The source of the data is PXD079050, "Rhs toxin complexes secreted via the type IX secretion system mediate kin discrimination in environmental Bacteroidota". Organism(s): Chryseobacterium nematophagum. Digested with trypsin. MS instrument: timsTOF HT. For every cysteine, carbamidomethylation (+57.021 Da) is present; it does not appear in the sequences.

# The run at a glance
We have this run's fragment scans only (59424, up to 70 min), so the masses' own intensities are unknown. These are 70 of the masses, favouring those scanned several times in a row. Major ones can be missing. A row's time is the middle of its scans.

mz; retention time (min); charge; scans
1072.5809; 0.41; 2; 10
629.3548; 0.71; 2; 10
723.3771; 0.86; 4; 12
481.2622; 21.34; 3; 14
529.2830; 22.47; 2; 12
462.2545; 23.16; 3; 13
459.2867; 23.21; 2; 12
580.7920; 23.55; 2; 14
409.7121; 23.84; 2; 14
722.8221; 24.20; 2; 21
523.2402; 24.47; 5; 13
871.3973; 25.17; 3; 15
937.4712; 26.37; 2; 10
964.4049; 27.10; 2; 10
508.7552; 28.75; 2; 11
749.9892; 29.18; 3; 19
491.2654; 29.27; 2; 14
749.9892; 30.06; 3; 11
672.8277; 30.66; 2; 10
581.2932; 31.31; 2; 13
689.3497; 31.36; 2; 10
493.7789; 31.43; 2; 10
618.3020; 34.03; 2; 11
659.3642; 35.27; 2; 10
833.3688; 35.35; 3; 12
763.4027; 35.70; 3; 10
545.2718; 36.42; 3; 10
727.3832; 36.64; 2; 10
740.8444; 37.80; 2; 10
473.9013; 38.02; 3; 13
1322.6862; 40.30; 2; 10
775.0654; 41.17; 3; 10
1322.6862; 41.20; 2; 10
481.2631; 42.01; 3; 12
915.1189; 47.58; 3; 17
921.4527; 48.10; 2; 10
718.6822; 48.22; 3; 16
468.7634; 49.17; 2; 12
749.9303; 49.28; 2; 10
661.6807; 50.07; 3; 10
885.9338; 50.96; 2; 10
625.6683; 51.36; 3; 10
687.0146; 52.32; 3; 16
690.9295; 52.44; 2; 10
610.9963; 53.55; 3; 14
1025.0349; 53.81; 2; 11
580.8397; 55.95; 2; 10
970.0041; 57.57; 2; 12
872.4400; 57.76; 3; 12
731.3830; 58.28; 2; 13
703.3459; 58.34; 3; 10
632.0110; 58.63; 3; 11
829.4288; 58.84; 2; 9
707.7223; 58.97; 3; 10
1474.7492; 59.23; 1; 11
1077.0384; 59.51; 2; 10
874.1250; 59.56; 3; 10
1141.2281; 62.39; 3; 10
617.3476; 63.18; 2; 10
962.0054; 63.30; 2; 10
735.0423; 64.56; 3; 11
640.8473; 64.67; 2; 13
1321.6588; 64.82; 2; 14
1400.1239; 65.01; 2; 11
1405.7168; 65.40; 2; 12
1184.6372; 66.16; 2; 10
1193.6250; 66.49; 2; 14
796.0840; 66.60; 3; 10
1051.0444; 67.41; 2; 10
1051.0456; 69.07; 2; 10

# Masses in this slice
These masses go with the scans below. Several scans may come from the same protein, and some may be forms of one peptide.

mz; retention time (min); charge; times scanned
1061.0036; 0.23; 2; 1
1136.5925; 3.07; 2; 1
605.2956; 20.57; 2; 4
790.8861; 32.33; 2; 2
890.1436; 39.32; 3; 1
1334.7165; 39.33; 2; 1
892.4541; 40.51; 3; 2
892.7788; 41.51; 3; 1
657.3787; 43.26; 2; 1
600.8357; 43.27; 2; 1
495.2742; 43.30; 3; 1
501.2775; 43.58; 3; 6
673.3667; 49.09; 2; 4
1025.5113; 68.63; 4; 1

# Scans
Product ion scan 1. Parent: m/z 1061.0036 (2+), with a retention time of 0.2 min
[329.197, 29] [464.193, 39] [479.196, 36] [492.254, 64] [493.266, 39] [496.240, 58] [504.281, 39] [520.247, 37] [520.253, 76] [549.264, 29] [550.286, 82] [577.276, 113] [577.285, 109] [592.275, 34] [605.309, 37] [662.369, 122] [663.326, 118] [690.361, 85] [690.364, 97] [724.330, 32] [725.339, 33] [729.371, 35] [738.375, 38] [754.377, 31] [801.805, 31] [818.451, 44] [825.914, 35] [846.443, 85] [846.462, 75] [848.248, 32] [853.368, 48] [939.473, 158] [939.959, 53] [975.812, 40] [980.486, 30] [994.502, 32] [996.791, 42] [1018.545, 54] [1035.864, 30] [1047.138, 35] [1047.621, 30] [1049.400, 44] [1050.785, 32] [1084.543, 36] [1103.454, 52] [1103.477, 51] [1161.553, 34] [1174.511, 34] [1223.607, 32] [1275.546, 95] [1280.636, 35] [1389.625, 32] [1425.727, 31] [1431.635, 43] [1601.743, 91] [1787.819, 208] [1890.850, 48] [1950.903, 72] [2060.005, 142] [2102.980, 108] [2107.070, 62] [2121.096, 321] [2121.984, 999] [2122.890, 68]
Peptide call: IGYWGIGVTASYENNFDSK [very strong]
Source protein: Glycosyltransferase (D1631_06900, A0A3M7TDK5)
Peaks accounted for:
[329.197, 29] [?] [464.193, 39] [GYWG internal] [479.196, 36] [?] [492.254, 64] [?] [493.266, 39] [?] [496.240, 58] [y4] [504.281, 39] [?] [520.247, 37] [?] [520.253, 76] [b4] [549.264, 29] [?] [550.286, 82] [?] [577.276, 113] [b5] [577.285, 109] [?] [592.275, 34] [y5-18] [605.309, 37] [?] [662.369, 122] [a6] [663.326, 118] [?] [690.361, 85] [b6] [690.364, 97] [?] [724.330, 32] [y6] [725.339, 33] [?] [729.371, 35] [b7-18] [738.375, 38] [?] [754.377, 31] [?] [801.805, 31] [?] [818.451, 44] [a8] [825.914, 35] [?] [846.443, 85] [b8] [846.462, 75] [?] [848.248, 32] [?] [853.368, 48] [y7] [939.473, 158] [?] [939.959, 53] [?] [975.812, 40] [?] [980.486, 30] [?] [994.502, 32] [?] [996.791, 42] [?] [1018.545, 54] [b10] [1035.864, 30] [?] [1047.138, 35] [?] [1047.621, 30] [?] [1049.400, 44] [?] [1050.785, 32] [?] [1084.543, 36] [?] [1103.454, 52] [y9] [1103.477, 51] [?] [1161.553, 34] [?] [1174.511, 34] [y10] [1223.607, 32] [?] [1275.546, 95] [y11] [1280.636, 35] [?] [1389.625, 32] [?] [1425.727, 31] [?] [1431.635, 43] [y13] [1601.743, 91] [y15] [1787.819, 208] [y16] [1890.850, 48] [?] [1950.903, 72] [y17] [2060.005, 142] [?] [2102.980, 108] [?] [2107.070, 62] [?] [2121.096, 321] [?] [2121.984, 999] [?] [2122.890, 68] [?]

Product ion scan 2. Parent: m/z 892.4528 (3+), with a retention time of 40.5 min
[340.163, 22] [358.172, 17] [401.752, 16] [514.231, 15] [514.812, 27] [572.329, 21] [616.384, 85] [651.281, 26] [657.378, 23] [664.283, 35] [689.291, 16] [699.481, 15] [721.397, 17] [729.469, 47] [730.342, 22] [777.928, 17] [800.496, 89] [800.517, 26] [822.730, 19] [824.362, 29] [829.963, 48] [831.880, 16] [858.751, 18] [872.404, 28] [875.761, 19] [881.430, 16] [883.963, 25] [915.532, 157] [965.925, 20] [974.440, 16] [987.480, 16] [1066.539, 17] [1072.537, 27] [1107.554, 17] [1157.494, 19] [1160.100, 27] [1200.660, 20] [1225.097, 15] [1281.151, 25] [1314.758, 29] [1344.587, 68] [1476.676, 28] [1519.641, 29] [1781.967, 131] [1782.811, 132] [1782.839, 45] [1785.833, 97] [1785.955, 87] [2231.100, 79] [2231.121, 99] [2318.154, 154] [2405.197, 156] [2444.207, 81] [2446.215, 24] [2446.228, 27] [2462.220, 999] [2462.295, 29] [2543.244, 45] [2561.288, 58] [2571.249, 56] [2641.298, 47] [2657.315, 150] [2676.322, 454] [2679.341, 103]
Peptide call: NVGSSSNNEERSTLGDIDALAELKR [very strong]
Source protein: Small ribosomal subunit protein bS1 (D1631_12990, A0A3M7L991)
Peaks accounted for:
[340.163, 22] [b4-18] [358.172, 17] [b4] [401.752, 16] [?] [514.231, 15] [b6-18] [514.812, 27] [y9(2+)] [572.329, 21] [y10(2+)] [616.384, 85] [y5] [651.281, 26] [?] [657.378, 23] [y12(2+)] [664.283, 35] [?] [689.291, 16] [?] [699.481, 15] [?] [721.397, 17] [?] [729.469, 47] [y6] [730.342, 22] [?] [777.928, 17] [?] [800.496, 89] [y7] [800.517, 26] [?] [822.730, 19] [?] [824.362, 29] [b16(2+)] [829.963, 48] [?] [831.880, 16] [?] [858.751, 18] [?] [872.404, 28] [b17-17(2+)] [875.761, 19] [?] [881.430, 16] [?] [883.963, 25] [?] [915.532, 157] [y8] [965.925, 20] [?] [974.440, 16] [?] [987.480, 16] [?] [1066.539, 17] [?] [1072.537, 27] [y19(2+)] [1107.554, 17] [y20-17(2+)] [1157.494, 19] [b11-17] [1160.100, 27] [?] [1200.660, 20] [y11] [1225.097, 15] [?] [1281.151, 25] [y24(2+)] [1314.758, 29] [?] [1344.587, 68] [b13-18] [1476.676, 28] [?] [1519.641, 29] [?] [1781.967, 131] [?] [1782.811, 132] [?] [1782.839, 45] [?] [1785.833, 97] [?] [1785.955, 87] [?] [2231.100, 79] [?] [2231.121, 99] [y20] [2318.154, 154] [y21] [2405.197, 156] [y22] [2444.207, 81] [y23-18] [2446.215, 24] [?] [2446.228, 27] [?] [2462.220, 999] [y23] [2462.295, 29] [?] [2543.244, 45] [y24-18] [2561.288, 58] [y24] [2571.249, 56] [?] [2641.298, 47] [?] [2657.315, 150] [?] [2676.322, 454] [?] [2679.341, 103] [?]

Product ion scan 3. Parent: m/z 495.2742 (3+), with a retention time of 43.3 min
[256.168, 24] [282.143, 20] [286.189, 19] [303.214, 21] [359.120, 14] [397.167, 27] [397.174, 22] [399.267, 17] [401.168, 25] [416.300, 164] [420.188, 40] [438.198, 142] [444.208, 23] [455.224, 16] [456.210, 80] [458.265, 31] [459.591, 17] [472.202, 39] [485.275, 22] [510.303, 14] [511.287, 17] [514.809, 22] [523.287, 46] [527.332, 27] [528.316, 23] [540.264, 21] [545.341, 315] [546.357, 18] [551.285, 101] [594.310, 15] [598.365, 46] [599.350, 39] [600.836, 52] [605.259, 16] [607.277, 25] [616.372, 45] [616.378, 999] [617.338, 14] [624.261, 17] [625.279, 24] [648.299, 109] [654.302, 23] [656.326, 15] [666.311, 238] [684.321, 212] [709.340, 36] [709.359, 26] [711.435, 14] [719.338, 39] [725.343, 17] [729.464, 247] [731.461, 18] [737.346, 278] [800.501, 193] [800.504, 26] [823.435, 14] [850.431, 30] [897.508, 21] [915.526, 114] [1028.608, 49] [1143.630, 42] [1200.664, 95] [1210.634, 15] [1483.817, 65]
Peptide call: ST[-18.0106]LGDIDALAELKR [weak] or S[-18.0106]TLGDIDALAELKR [weak]
The peaks do not settle the modification site.
Source protein: Small ribosomal subunit protein bS1 (D1631_12990, A0A3M7L991)
Peaks accounted for, taking the likeliest candidate:
[256.168, 24] [a3] [282.143, 20] [?] [286.189, 19] [y2-17] [303.214, 21] [y2] [359.120, 14] [?] [397.167, 27] [?] [397.174, 22] [?] [399.267, 17] [y3-17] [401.168, 25] [GDID internal] [416.300, 164] [y3] [420.188, 40] [?] [438.198, 142] [b5-18] [444.208, 23] [?] [455.224, 16] [?] [456.210, 80] [b5] [458.265, 31] [y8(2+)] [459.591, 17] [?] [472.202, 39] [?] [485.275, 22] [?] [510.303, 14] [?] [511.287, 17] [?] [514.809, 22] [y9(2+)] [523.287, 46] [?] [527.332, 27] [y4-18] [528.316, 23] [y4-17] [540.264, 21] [?] [545.341, 315] [y4] [546.357, 18] [?] [551.285, 101] [b6-18] [594.310, 15] [?] [598.365, 46] [y5-18] [599.350, 39] [y5-17] [600.836, 52] [y11(2+)] [605.259, 16] [?] [607.277, 25] [?] [616.372, 45] [?] [616.378, 999] [y5] [617.338, 14] [?] [624.261, 17] [?] [625.279, 24] [?] [648.299, 109] [?] [654.302, 23] [?] [656.326, 15] [a7] [666.311, 238] [b7-18] [684.321, 212] [b7] [709.340, 36] [?] [709.359, 26] [?] [711.435, 14] [?] [719.338, 39] [?] [725.343, 17] [?] [729.464, 247] [y6] [731.461, 18] [?] [737.346, 278] [b8-18] [800.501, 193] [y7] [800.504, 26] [?] [823.435, 14] [?] [850.431, 30] [b9-18] [897.508, 21] [y8-18] [915.526, 114] [y8] [1028.608, 49] [y9] [1143.630, 42] [y10] [1200.664, 95] [y11] [1210.634, 15] [?] [1483.817, 65] [prec]

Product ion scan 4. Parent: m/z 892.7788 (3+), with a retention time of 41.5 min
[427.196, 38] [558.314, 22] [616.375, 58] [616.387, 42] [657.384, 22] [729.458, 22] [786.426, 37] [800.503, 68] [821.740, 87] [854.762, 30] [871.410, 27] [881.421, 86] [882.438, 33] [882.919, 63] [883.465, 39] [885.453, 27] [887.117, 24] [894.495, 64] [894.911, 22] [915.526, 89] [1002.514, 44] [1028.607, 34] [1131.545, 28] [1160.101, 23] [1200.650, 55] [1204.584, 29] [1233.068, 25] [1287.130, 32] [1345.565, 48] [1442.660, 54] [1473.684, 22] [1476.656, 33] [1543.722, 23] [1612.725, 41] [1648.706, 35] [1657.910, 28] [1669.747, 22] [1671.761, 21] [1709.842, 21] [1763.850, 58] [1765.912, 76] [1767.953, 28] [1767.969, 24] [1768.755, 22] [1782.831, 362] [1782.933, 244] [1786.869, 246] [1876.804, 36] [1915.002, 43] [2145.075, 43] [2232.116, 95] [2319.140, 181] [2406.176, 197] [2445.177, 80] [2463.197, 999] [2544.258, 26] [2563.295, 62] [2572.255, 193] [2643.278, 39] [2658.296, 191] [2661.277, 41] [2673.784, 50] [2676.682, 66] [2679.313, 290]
Peptide call: NVGSSSN[+0.9840]NEERSTLGDIDALAELKR [weak] or NVGSSSNN[+0.9840]EERSTLGDIDALAELKR [weak]
The peaks do not settle the modification site.
Source protein: Small ribosomal subunit protein bS1 (D1631_12990, A0A3M7L991)
Peaks accounted for, taking the likeliest candidate:
[427.196, 38] [b5-18] [558.314, 22] [?] [616.375, 58] [y5] [616.387, 42] [?] [657.384, 22] [y12(2+)] [729.458, 22] [y6] [786.426, 37] [?] [800.503, 68] [y7] [821.740, 87] [y23(3+)] [854.762, 30] [y24(3+)] [871.410, 27] [?] [881.421, 86] [?] [882.438, 33] [?] [882.919, 63] [?] [883.465, 39] [?] [885.453, 27] [?] [887.117, 24] [?] [894.495, 64] [?] [894.911, 22] [?] [915.526, 89] [y8] [1002.514, 44] [?] [1028.607, 34] [y9] [1131.545, 28] [?] [1160.101, 23] [?] [1200.650, 55] [y11] [1204.584, 29] [?] [1233.068, 25] [?] [1287.130, 32] [?] [1345.565, 48] [b13-18] [1442.660, 54] [?] [1473.684, 22] [?] [1476.656, 33] [b14] [1543.722, 23] [?] [1612.725, 41] [?] [1648.706, 35] [b16] [1657.910, 28] [y15] [1669.747, 22] [?] [1671.761, 21] [?] [1709.842, 21] [?] [1763.850, 58] [?] [1765.912, 76] [?] [1767.953, 28] [?] [1767.969, 24] [?] [1768.755, 22] [?] [1782.831, 362] [?] [1782.933, 244] [?] [1786.869, 246] [?] [1876.804, 36] [b18] [1915.002, 43] [?] [2145.075, 43] [y19] [2232.116, 95] [y20] [2319.140, 181] [y21] [2406.176, 197] [y22] [2445.177, 80] [y23-18] [2463.197, 999] [y23] [2544.258, 26] [y24-18] [2563.295, 62] [?] [2572.255, 193] [?] [2643.278, 39] [?] [2658.296, 191] [?] [2661.277, 41] [?] [2673.784, 50] [?] [2676.682, 66] [?] [2679.313, 290] [?]

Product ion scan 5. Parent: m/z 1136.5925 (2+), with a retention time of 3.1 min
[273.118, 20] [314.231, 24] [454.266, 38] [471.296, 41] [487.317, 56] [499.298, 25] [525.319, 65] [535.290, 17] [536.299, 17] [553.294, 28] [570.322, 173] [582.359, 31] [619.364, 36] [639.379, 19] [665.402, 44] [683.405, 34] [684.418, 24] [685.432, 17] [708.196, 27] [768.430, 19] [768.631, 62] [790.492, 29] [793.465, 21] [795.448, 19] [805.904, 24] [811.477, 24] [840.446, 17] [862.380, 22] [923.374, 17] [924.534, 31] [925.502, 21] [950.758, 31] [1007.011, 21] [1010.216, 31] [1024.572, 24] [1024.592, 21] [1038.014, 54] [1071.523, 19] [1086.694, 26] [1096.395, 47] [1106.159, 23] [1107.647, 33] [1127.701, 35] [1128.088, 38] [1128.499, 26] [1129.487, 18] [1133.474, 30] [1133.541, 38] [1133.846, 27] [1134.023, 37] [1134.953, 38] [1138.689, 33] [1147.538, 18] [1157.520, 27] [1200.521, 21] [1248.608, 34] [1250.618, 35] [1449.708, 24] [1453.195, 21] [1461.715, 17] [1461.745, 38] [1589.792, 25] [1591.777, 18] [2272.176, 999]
Peptide call: TGNLIAIQNVTDEDGLMIINK [strong]
Source protein: DNA gyrase subunit A (gyrA, A0A3M7L6D1)
Peaks accounted for:
[273.118, 20] [b3] [314.231, 24] [?] [454.266, 38] [?] [471.296, 41] [?] [487.317, 56] [y4] [499.298, 25] [?] [525.319, 65] [?] [535.290, 17] [?] [536.299, 17] [?] [553.294, 28] [b6-17] [570.322, 173] [b6] [582.359, 31] [?] [619.364, 36] [?] [639.379, 19] [?] [665.402, 44] [b7-18] [683.405, 34] [b7] [684.418, 24] [?] [685.432, 17] [?] [708.196, 27] [?] [768.430, 19] [?] [768.631, 62] [?] [790.492, 29] [?] [793.465, 21] [?] [795.448, 19] [?] [805.904, 24] [?] [811.477, 24] [?] [840.446, 17] [?] [862.380, 22] [?] [923.374, 17] [?] [924.534, 31] [?] [925.502, 21] [b9] [950.758, 31] [?] [1007.011, 21] [?] [1010.216, 31] [?] [1024.572, 24] [b10] [1024.592, 21] [?] [1038.014, 54] [?] [1071.523, 19] [?] [1086.694, 26] [?] [1096.395, 47] [?] [1106.159, 23] [?] [1107.647, 33] [?] [1127.701, 35] [?] [1128.088, 38] [prec-17(2+)] [1128.499, 26] [?] [1129.487, 18] [?] [1133.474, 30] [?] [1133.541, 38] [?] [1133.846, 27] [?] [1134.023, 37] [?] [1134.953, 38] [?] [1138.689, 33] [?] [1147.538, 18] [?] [1157.520, 27] [?] [1200.521, 21] [?] [1248.608, 34] [y11] [1250.618, 35] [?] [1449.708, 24] [?] [1453.195, 21] [?] [1461.715, 17] [y13] [1461.745, 38] [?] [1589.792, 25] [y14] [1591.777, 18] [?] [2272.176, 999] [prec]

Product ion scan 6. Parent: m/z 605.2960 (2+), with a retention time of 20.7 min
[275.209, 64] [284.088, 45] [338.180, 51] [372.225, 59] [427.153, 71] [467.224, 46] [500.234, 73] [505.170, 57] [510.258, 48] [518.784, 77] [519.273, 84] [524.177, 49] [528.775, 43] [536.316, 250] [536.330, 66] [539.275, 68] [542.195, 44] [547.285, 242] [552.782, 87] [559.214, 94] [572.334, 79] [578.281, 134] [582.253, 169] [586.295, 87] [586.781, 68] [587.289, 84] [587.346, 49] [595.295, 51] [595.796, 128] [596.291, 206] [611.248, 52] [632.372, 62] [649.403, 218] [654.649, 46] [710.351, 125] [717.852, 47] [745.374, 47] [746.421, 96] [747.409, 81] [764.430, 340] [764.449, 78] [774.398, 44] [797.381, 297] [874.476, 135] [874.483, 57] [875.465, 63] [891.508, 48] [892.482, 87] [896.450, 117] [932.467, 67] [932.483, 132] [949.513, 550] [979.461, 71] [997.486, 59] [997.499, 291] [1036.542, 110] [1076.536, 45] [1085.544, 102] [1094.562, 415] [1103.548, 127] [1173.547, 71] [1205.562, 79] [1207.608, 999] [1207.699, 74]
Peptide call: no reliable match
Seems to contain ions of: NGSGQDLFNKK, charge 2, m/z 604.31; its peaks: y2 275.21, y4 536.32, b6 559.21, y5 649.40, y6 764.43, y8 949.51, y9 1036.54

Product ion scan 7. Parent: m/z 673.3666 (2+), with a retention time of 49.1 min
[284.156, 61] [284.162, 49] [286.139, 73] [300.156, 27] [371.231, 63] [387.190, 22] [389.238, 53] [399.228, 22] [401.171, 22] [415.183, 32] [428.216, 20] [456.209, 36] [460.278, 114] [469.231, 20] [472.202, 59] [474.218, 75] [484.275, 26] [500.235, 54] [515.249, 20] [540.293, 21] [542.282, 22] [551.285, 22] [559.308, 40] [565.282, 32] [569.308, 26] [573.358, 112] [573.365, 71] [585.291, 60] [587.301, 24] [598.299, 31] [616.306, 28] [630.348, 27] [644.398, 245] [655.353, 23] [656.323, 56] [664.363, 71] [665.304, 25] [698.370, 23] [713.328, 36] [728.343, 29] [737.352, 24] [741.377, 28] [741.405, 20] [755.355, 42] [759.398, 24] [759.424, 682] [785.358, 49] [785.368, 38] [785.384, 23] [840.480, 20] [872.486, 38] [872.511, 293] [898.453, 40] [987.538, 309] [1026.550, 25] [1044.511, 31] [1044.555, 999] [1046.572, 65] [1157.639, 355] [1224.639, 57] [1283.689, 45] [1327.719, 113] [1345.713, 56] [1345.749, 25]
Peptide call: STLGDIDALAELK [very strong]
Source protein: Small ribosomal subunit protein bS1 (D1631_12990, A0A3M7L991)
Peaks accounted for:
[284.156, 61] [?] [284.162, 49] [b3-18] [286.139, 73] [LGD internal] [300.156, 27] [IDA internal] [371.231, 63] [y3-18] [387.190, 22] [TLGD internal] [389.238, 53] [y3] [399.228, 22] [?] [401.171, 22] [?] [415.183, 32] [DIDA internal] [428.216, 20] [?] [456.209, 36] [b5-18] [460.278, 114] [y4] [469.231, 20] [?] [472.202, 59] [?] [474.218, 75] [b5] [484.275, 26] [?] [500.235, 54] [?] [515.249, 20] [?] [540.293, 21] [?] [542.282, 22] [?] [551.285, 22] [?] [559.308, 40] [a6] [565.282, 32] [?] [569.308, 26] [?] [573.358, 112] [y5] [573.365, 71] [?] [585.291, 60] [?] [587.301, 24] [b6] [598.299, 31] [?] [616.306, 28] [?] [630.348, 27] [?] [644.398, 245] [y6] [655.353, 23] [?] [656.323, 56] [?] [664.363, 71] [prec-18(2+)] [665.304, 25] [?] [698.370, 23] [?] [713.328, 36] [?] [728.343, 29] [?] [737.352, 24] [?] [741.377, 28] [?] [741.405, 20] [y7-18] [755.355, 42] [b8-18] [759.398, 24] [?] [759.424, 682] [y7] [785.358, 49] [?] [785.368, 38] [?] [785.384, 23] [?] [840.480, 20] [?] [872.486, 38] [?] [872.511, 293] [y8] [898.453, 40] [?] [987.538, 309] [y9] [1026.550, 25] [y10-18] [1044.511, 31] [?] [1044.555, 999] [y10] [1046.572, 65] [?] [1157.639, 355] [y11] [1224.639, 57] [?] [1283.689, 45] [?] [1327.719, 113] [?] [1345.713, 56] [prec] [1345.749, 25] [?]

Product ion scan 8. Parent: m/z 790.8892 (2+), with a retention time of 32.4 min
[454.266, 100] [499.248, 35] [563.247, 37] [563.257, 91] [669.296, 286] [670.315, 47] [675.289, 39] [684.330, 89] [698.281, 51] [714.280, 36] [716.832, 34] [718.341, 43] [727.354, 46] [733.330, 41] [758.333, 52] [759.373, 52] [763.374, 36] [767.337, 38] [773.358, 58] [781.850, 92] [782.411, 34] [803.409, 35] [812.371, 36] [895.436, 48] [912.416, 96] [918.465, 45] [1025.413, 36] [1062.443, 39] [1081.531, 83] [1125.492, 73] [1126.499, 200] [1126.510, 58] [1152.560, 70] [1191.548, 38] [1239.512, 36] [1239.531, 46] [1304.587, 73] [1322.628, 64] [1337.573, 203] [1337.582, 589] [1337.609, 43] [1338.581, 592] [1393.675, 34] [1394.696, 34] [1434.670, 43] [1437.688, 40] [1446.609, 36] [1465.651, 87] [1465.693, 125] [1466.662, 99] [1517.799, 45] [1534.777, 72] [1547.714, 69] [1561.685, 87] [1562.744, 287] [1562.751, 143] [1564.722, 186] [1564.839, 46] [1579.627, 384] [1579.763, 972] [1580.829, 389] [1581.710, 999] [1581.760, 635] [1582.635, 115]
Peptide call: NALEAYNTTNLAER via the M+1 peak [very weak] or WVFNEGSGGKRTDK [very weak]
More than one peptide fits the precursor and some of the fragments.
Source protein: Alpha/beta hydrolase (D1632_14240, A0A3M7L9P1), if the peptide is right
Peaks accounted for, taking the likeliest candidate:
[454.266, 100] [?] [499.248, 35] [b5] [563.247, 37] [?] [563.257, 91] [?] [669.296, 286] [?] [670.315, 47] [?] [675.289, 39] [?] [684.330, 89] [?] [698.281, 51] [?] [714.280, 36] [?] [716.832, 34] [?] [718.341, 43] [?] [727.354, 46] [?] [733.330, 41] [?] [758.333, 52] [?] [759.373, 52] [?] [763.374, 36] [?] [767.337, 38] [?] [773.358, 58] [?] [781.850, 92] [?] [782.411, 34] [?] [803.409, 35] [?] [812.371, 36] [?] [895.436, 48] [?] [912.416, 96] [?] [918.465, 45] [y8] [1025.413, 36] [?] [1062.443, 39] [?] [1081.531, 83] [y9] [1125.492, 73] [?] [1126.499, 200] [?] [1126.510, 58] [?] [1152.560, 70] [y10] [1191.548, 38] [?] [1239.512, 36] [?] [1239.531, 46] [?] [1304.587, 73] [?] [1322.628, 64] [?] [1337.573, 203] [?] [1337.582, 589] [?] [1337.609, 43] [?] [1338.581, 592] [?] [1393.675, 34] [?] [1394.696, 34] [y12] [1434.670, 43] [?] [1437.688, 40] [?] [1446.609, 36] [?] [1465.651, 87] [?] [1465.693, 125] [?] [1466.662, 99] [?] [1517.799, 45] [?] [1534.777, 72] [?] [1547.714, 69] [?] [1561.685, 87] [?] [1562.744, 287] [?] [1562.751, 143] [?] [1564.722, 186] [?] [1564.839, 46] [?] [1579.627, 384] [?] [1579.763, 972] [prec] [1580.829, 389] [?] [1581.710, 999] [?] [1581.760, 635] [?] [1582.635, 115] [?]

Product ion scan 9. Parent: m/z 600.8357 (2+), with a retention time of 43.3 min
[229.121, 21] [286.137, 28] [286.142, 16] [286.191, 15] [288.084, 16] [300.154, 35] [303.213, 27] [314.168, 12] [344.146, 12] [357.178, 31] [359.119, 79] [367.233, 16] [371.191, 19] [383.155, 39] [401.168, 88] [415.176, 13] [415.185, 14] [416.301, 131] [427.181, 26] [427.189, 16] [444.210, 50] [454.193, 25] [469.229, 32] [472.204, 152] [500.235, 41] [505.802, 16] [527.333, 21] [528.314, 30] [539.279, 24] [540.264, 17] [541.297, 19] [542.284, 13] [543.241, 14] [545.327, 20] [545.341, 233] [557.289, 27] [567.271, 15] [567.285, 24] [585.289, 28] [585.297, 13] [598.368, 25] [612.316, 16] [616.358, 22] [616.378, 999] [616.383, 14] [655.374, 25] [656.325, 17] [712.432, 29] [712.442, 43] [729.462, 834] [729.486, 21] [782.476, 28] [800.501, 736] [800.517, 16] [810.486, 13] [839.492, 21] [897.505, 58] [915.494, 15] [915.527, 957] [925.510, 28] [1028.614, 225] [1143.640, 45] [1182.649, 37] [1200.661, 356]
Compared with scan 2, the neutral mass is about 1474.68 Da lighter. The peaks in common include that scan's y5, y6, y7 and y8.
Peptide call: GDIDALAELKR [very strong]
Source protein: Small ribosomal subunit protein bS1 (D1631_12990, A0A3M7L991)
Peaks accounted for:
[229.121, 21] [DI internal] [286.137, 28] [?] [286.142, 16] [b3] [286.191, 15] [y2-17] [288.084, 16] [?] [300.154, 35] [IDA internal] [303.213, 27] [y2] [314.168, 12] [?] [344.146, 12] [DID internal] [357.178, 31] [?] [359.119, 79] [?] [367.233, 16] [?] [371.191, 19] [DALA internal] [383.155, 39] [b4-18] [401.168, 88] [b4] [415.176, 13] [?] [415.185, 14] [DIDA internal] [416.301, 131] [y3] [427.181, 26] [?] [427.189, 16] [?] [444.210, 50] [a5] [454.193, 25] [b5-18] [469.229, 32] [?] [472.204, 152] [b5] [500.235, 41] [?] [505.802, 16] [y9-18(2+)] [527.333, 21] [y4-18] [528.314, 30] [y4-17] [539.279, 24] [?] [540.264, 17] [?] [541.297, 19] [?] [542.284, 13] [?] [543.241, 14] [?] [545.327, 20] [?] [545.341, 233] [y4] [557.289, 27] [?] [567.271, 15] [?] [567.285, 24] [?] [585.289, 28] [b6] [585.297, 13] [?] [598.368, 25] [y5-18] [612.316, 16] [?] [616.358, 22] [?] [616.378, 999] [y5] [616.383, 14] [?] [655.374, 25] [?] [656.325, 17] [b7] [712.432, 29] [y6-17] [712.442, 43] [?] [729.462, 834] [y6] [729.486, 21] [?] [782.476, 28] [?] [800.501, 736] [y7] [800.517, 16] [?] [810.486, 13] [?] [839.492, 21] [?] [897.505, 58] [?] [915.494, 15] [?] [915.527, 957] [y8] [925.510, 28] [?] [1028.614, 225] [y9] [1143.640, 45] [y10] [1182.649, 37] [?] [1200.661, 356] [prec]

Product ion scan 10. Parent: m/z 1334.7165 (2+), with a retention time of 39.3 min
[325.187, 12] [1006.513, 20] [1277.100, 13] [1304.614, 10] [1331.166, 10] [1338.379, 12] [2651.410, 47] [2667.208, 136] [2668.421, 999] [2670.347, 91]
Peptide call: CILPNIGHTPHKEVPELVLESSAK [weak]
Source protein: Alpha/beta hydrolase (D1632_14240, A0A3M7L9P1), if the peptide is right
Peaks accounted for:
[325.187, 12] [?] [1006.513, 20] [b9] [1277.100, 13] [?] [1304.614, 10] [?] [1331.166, 10] [?] [1338.379, 12] [?] [2651.410, 47] [?] [2667.208, 136] [?] [2668.421, 999] [prec] [2670.347, 91] [?]

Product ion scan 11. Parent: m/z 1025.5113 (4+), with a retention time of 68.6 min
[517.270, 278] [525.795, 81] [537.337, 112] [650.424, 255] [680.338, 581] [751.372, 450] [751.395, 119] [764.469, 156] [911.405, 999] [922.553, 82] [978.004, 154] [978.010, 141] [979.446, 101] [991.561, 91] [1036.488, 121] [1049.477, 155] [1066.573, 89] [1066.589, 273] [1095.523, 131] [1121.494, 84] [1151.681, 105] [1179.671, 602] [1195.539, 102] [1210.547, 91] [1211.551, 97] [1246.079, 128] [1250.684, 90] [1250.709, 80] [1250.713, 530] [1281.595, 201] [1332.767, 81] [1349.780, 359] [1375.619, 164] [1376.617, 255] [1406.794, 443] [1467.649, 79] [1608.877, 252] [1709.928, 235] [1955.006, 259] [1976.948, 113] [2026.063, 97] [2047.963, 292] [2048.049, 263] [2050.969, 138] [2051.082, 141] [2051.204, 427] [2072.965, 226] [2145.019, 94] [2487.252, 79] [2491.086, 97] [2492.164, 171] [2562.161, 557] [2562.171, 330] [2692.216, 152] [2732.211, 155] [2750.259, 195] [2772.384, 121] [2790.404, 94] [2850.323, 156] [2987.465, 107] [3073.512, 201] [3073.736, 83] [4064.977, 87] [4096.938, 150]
Peptide call: IPNLLVNGTSGIAVGMATNMAPHNLSESVDAICAYIDNR [strong]
Source protein: DNA gyrase subunit A (gyrA, A0A3M7L6D1)
Peaks accounted for:
[517.270, 278] [y4] [525.795, 81] [?] [537.337, 112] [PNLLV internal] [650.424, 255] [b6] [680.338, 581] [y5] [751.372, 450] [y6] [751.395, 119] [?] [764.469, 156] [b7] [911.405, 999] [y7] [922.553, 82] [b9] [978.004, 154] [?] [978.010, 141] [?] [979.446, 101] [?] [991.561, 91] [b10-18] [1036.488, 121] [?] [1049.477, 155] [?] [1066.573, 89] [?] [1066.589, 273] [b11] [1095.523, 131] [y9] [1121.494, 84] [?] [1151.681, 105] [a12] [1179.671, 602] [b12] [1195.539, 102] [y21(2+)] [1210.547, 91] [y10] [1211.551, 97] [y10+i] [1246.079, 128] [y22(2+)] [1250.684, 90] [?] [1250.709, 80] [b13] [1250.713, 530] [?] [1281.595, 201] [y23(2+)] [1332.767, 81] [b14-17] [1349.780, 359] [b14] [1375.619, 164] [y25(2+)] [1376.617, 255] [?] [1406.794, 443] [b15] [1467.649, 79] [?] [1608.877, 252] [b17] [1709.928, 235] [b18] [1955.006, 259] [b20] [1976.948, 113] [y17] [2026.063, 97] [b21] [2047.963, 292] [?] [2048.049, 263] [?] [2050.969, 138] [?] [2051.082, 141] [?] [2051.204, 427] [?] [2072.965, 226] [?] [2145.019, 94] [y19] [2487.252, 79] [b25] [2491.086, 97] [y22] [2492.164, 171] [?] [2562.161, 557] [?] [2562.171, 330] [y23] [2692.216, 152] [?] [2732.211, 155] [y25-18] [2750.259, 195] [y25] [2772.384, 121] [b28-18] [2790.404, 94] [b28] [2850.323, 156] [?] [2987.465, 107] [b30-17] [3073.512, 201] [?] [3073.736, 83] [?] [4064.977, 87] [?] [4096.938, 150] [?]

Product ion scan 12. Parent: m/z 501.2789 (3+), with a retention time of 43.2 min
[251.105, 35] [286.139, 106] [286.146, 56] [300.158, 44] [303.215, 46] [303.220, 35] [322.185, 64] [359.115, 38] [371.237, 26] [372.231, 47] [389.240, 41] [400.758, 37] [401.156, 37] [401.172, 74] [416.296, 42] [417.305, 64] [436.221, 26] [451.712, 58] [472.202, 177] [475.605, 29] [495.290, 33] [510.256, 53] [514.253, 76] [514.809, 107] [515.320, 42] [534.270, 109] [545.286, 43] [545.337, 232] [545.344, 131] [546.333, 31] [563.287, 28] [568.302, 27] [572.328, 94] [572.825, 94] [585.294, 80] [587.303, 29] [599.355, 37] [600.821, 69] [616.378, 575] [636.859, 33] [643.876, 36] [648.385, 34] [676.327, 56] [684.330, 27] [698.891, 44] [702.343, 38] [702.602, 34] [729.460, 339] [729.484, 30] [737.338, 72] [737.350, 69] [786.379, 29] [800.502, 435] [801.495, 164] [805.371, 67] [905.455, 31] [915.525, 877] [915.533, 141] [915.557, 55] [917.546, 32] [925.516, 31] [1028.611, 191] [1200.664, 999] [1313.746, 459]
Against scan 7, this peptide measures about 156.10 Da heavier. The peaks in common include that scan's b6. Shifted by that mass: scan 7's y3 to 545.34 (y4 here), y4 to 616.38 (y5 here), y5 to 729.46 (y6 here), y6 to 800.50 (y7 here), y7 to 915.53 (y8 here).
Peptide call: STLGDIDALAELKR [very strong]
Source protein: Small ribosomal subunit protein bS1 (D1631_12990, A0A3M7L991)
Peaks accounted for:
[251.105, 35] [?] [286.139, 106] [LGD internal] [286.146, 56] [?] [300.158, 44] [IDA internal] [303.215, 46] [y2] [303.220, 35] [?] [322.185, 64] [?] [359.115, 38] [?] [371.237, 26] [?] [372.231, 47] [?] [389.240, 41] [?] [400.758, 37] [y7(2+)] [401.156, 37] [?] [401.172, 74] [?] [416.296, 42] [y3] [417.305, 64] [?] [436.221, 26] [?] [451.712, 58] [?] [472.202, 177] [?] [475.605, 29] [?] [495.290, 33] [?] [510.256, 53] [?] [514.253, 76] [?] [514.809, 107] [y9(2+)] [515.320, 42] [?] [534.270, 109] [?] [545.286, 43] [?] [545.337, 232] [?] [545.344, 131] [y4] [546.333, 31] [?] [563.287, 28] [?] [568.302, 27] [?] [572.328, 94] [y10(2+)] [572.825, 94] [y10(2+)+i] [585.294, 80] [?] [587.303, 29] [b6] [599.355, 37] [y5-17] [600.821, 69] [?] [616.378, 575] [y5] [636.859, 33] [?] [643.876, 36] [?] [648.385, 34] [?] [676.327, 56] [?] [684.330, 27] [b7-18] [698.891, 44] [y13-18(2+)] [702.343, 38] [b7] [702.602, 34] [?] [729.460, 339] [y6] [729.484, 30] [?] [737.338, 72] [?] [737.350, 69] [?] [786.379, 29] [?] [800.502, 435] [y7] [801.495, 164] [?] [805.371, 67] [?] [905.455, 31] [?] [915.525, 877] [y8] [915.533, 141] [?] [915.557, 55] [?] [917.546, 32] [?] [925.516, 31] [?] [1028.611, 191] [y9] [1200.664, 999] [y11] [1313.746, 459] [y12]

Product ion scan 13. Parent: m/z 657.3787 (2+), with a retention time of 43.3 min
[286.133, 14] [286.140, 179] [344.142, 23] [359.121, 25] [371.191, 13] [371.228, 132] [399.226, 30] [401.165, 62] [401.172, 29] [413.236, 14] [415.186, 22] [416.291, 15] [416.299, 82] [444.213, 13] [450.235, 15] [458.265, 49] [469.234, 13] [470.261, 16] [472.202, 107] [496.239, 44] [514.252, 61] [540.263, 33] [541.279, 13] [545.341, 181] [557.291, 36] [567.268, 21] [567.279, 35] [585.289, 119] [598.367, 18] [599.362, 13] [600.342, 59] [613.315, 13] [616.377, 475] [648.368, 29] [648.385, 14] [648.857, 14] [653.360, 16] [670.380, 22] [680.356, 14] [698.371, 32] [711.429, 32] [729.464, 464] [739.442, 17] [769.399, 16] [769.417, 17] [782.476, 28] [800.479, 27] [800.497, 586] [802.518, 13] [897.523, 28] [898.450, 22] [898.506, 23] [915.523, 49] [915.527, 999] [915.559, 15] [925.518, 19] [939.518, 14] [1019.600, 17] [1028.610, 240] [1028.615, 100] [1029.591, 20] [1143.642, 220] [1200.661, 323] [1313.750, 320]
Compared with scan 9, this peptide measures about 113.09 Da heavier. Shared peaks include scan 9's y3, y4, y5, y6, y7, y8, y9 and y10. Shifted by that mass: that scan's b3 to 399.23 (b4 here), b4 to 514.25 (b5 here), b5 to 585.29 (b6 here), b6 to 698.37 (b7 here), b7 to 769.42 (b8 here).
Peptide call: LGDIDALAELKR [very strong]
Source protein: Small ribosomal subunit protein bS1 (D1631_12990, A0A3M7L991)
Peaks accounted for:
[286.133, 14] [?] [286.140, 179] [b3] [344.142, 23] [?] [359.121, 25] [?] [371.191, 13] [DALA internal] [371.228, 132] [a4] [399.226, 30] [b4] [401.165, 62] [GDID internal] [401.172, 29] [?] [413.236, 14] [?] [415.186, 22] [DIDA internal] [416.291, 15] [?] [416.299, 82] [y3] [444.213, 13] [?] [450.235, 15] [?] [458.265, 49] [y8(2+)] [469.234, 13] [?] [470.261, 16] [?] [472.202, 107] [?] [496.239, 44] [b5-18] [514.252, 61] [b5] [540.263, 33] [?] [541.279, 13] [?] [545.341, 181] [y4] [557.291, 36] [a6] [567.268, 21] [?] [567.279, 35] [b6-18] [585.289, 119] [b6] [598.367, 18] [y5-18] [599.362, 13] [?] [600.342, 59] [?] [613.315, 13] [?] [616.377, 475] [y5] [648.368, 29] [prec-18(2+)] [648.385, 14] [?] [648.857, 14] [prec-17(2+)] [653.360, 16] [?] [670.380, 22] [a7] [680.356, 14] [b7-18] [698.371, 32] [b7] [711.429, 32] [?] [729.464, 464] [y6] [739.442, 17] [?] [769.399, 16] [?] [769.417, 17] [b8] [782.476, 28] [?] [800.479, 27] [?] [800.497, 586] [y7] [802.518, 13] [?] [897.523, 28] [y8-18] [898.450, 22] [b9] [898.506, 23] [y8-17] [915.523, 49] [?] [915.527, 999] [y8] [915.559, 15] [?] [925.518, 19] [?] [939.518, 14] [?] [1019.600, 17] [?] [1028.610, 240] [y9] [1028.615, 100] [?] [1029.591, 20] [?] [1143.642, 220] [y10] [1200.661, 323] [y11] [1313.750, 320] [prec]

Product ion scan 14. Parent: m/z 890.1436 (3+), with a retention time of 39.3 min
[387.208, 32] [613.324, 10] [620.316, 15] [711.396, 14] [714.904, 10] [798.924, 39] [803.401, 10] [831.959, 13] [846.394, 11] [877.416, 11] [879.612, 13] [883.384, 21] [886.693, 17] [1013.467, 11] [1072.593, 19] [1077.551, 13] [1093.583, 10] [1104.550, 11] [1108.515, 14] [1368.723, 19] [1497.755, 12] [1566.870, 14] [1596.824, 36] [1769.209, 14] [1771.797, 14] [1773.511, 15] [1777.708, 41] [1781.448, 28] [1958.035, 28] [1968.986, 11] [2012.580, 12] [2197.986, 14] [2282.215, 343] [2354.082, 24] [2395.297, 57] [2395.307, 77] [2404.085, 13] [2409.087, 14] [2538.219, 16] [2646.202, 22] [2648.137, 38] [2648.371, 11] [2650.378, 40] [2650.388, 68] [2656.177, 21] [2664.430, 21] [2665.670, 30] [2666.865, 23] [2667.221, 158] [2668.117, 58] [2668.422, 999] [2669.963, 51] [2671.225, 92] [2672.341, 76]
Peptide call: CILPNIGHTPHKEVPELVLESSAK [strong]
Source protein: Alpha/beta hydrolase (D1632_14240, A0A3M7L9P1)
Peaks accounted for:
[387.208, 32] [b3] [613.324, 10] [?] [620.316, 15] [PNIGHT internal] [711.396, 14] [b6] [714.904, 10] [y13(2+)] [798.924, 39] [b14(2+)] [803.401, 10] [?] [831.959, 13] [y15(2+)] [846.394, 11] [?] [877.416, 11] [?] [879.612, 13] [?] [883.384, 21] [?] [886.693, 17] [?] [1013.467, 11] [?] [1072.593, 19] [y10] [1077.551, 13] [?] [1093.583, 10] [?] [1104.550, 11] [?] [1108.515, 14] [?] [1368.723, 19] [b12] [1497.755, 12] [b13] [1566.870, 14] [?] [1596.824, 36] [b14] [1769.209, 14] [?] [1771.797, 14] [?] [1773.511, 15] [?] [1777.708, 41] [?] [1781.448, 28] [?] [1958.035, 28] [y18] [1968.986, 11] [?] [2012.580, 12] [?] [2197.986, 14] [?] [2282.215, 343] [y21] [2354.082, 24] [?] [2395.297, 57] [y22] [2395.307, 77] [?] [2404.085, 13] [?] [2409.087, 14] [?] [2538.219, 16] [?] [2646.202, 22] [?] [2648.137, 38] [?] [2648.371, 11] [?] [2650.378, 40] [?] [2650.388, 68] [?] [2656.177, 21] [?] [2664.430, 21] [?] [2665.670, 30] [?] [2666.865, 23] [?] [2667.221, 158] [?] [2668.117, 58] [?] [2668.422, 999] [prec] [2669.963, 51] [?] [2671.225, 92] [?] [2672.341, 76] [?]

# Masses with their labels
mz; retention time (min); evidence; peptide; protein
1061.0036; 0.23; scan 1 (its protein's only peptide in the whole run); IGYWGIGVTASYENNFDSK; Glycosyltransferase (A0A3M7TDK5) (rests on one peptide)
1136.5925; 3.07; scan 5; TGNLIAIQNVTDEDGLMIINK; gyrA
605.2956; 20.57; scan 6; unknown; -
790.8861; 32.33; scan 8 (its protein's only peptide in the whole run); NALEAYNTTNLAER via the M+1 peak (only a guess); Alpha/beta hydrolase (A0A3M7L9P1), if the peptide is right (rests on one peptide)
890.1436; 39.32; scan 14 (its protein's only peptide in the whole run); CILPNIGHTPHKEVPELVLESSAK; Alpha/beta hydrolase (A0A3M7L9P1) (rests on one peptide)
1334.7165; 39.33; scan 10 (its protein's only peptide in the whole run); CILPNIGHTPHKEVPELVLESSAK (uncertain); Alpha/beta hydrolase (A0A3M7L9P1), if the peptide is right (rests on one peptide)
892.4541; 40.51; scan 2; NVGSSSNNEERSTLGDIDALAELKR; Small ribosomal subunit protein bS1 (A0A3M7L991)
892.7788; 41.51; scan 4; NVGSSSN[+0.9840]NEERSTLGDIDALAELKR (site uncertain); Small ribosomal subunit protein bS1 (A0A3M7L991)
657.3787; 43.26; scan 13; LGDIDALAELKR; Small ribosomal subunit protein bS1 (A0A3M7L991)
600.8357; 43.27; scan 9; GDIDALAELKR; Small ribosomal subunit protein bS1 (A0A3M7L991)
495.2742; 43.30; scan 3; ST[-18.0106]LGDIDALAELKR (site uncertain); Small ribosomal subunit protein bS1 (A0A3M7L991)
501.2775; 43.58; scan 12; STLGDIDALAELKR; Small ribosomal subunit protein bS1 (A0A3M7L991)
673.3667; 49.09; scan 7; STLGDIDALAELK; Small ribosomal subunit protein bS1 (A0A3M7L991)
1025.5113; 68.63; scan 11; IPNLLVNGTSGIAVGMATNMAPHNLSESVDAICAYIDNR; gyrA

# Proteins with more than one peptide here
- Scans 2, 3, 4, 7, 9, 12 and 13: 5 peptides of Small ribosomal subunit protein bS1 (D1631_12990, A0A3M7L991). These scans cover residues 565-589 of its 595 residues.
- Scans 5 and 11: 2 peptides of DNA gyrase subunit A (gyrA, A0A3M7L6D1). These scans cover residues 163-201 and 754-774 of its 861 residues.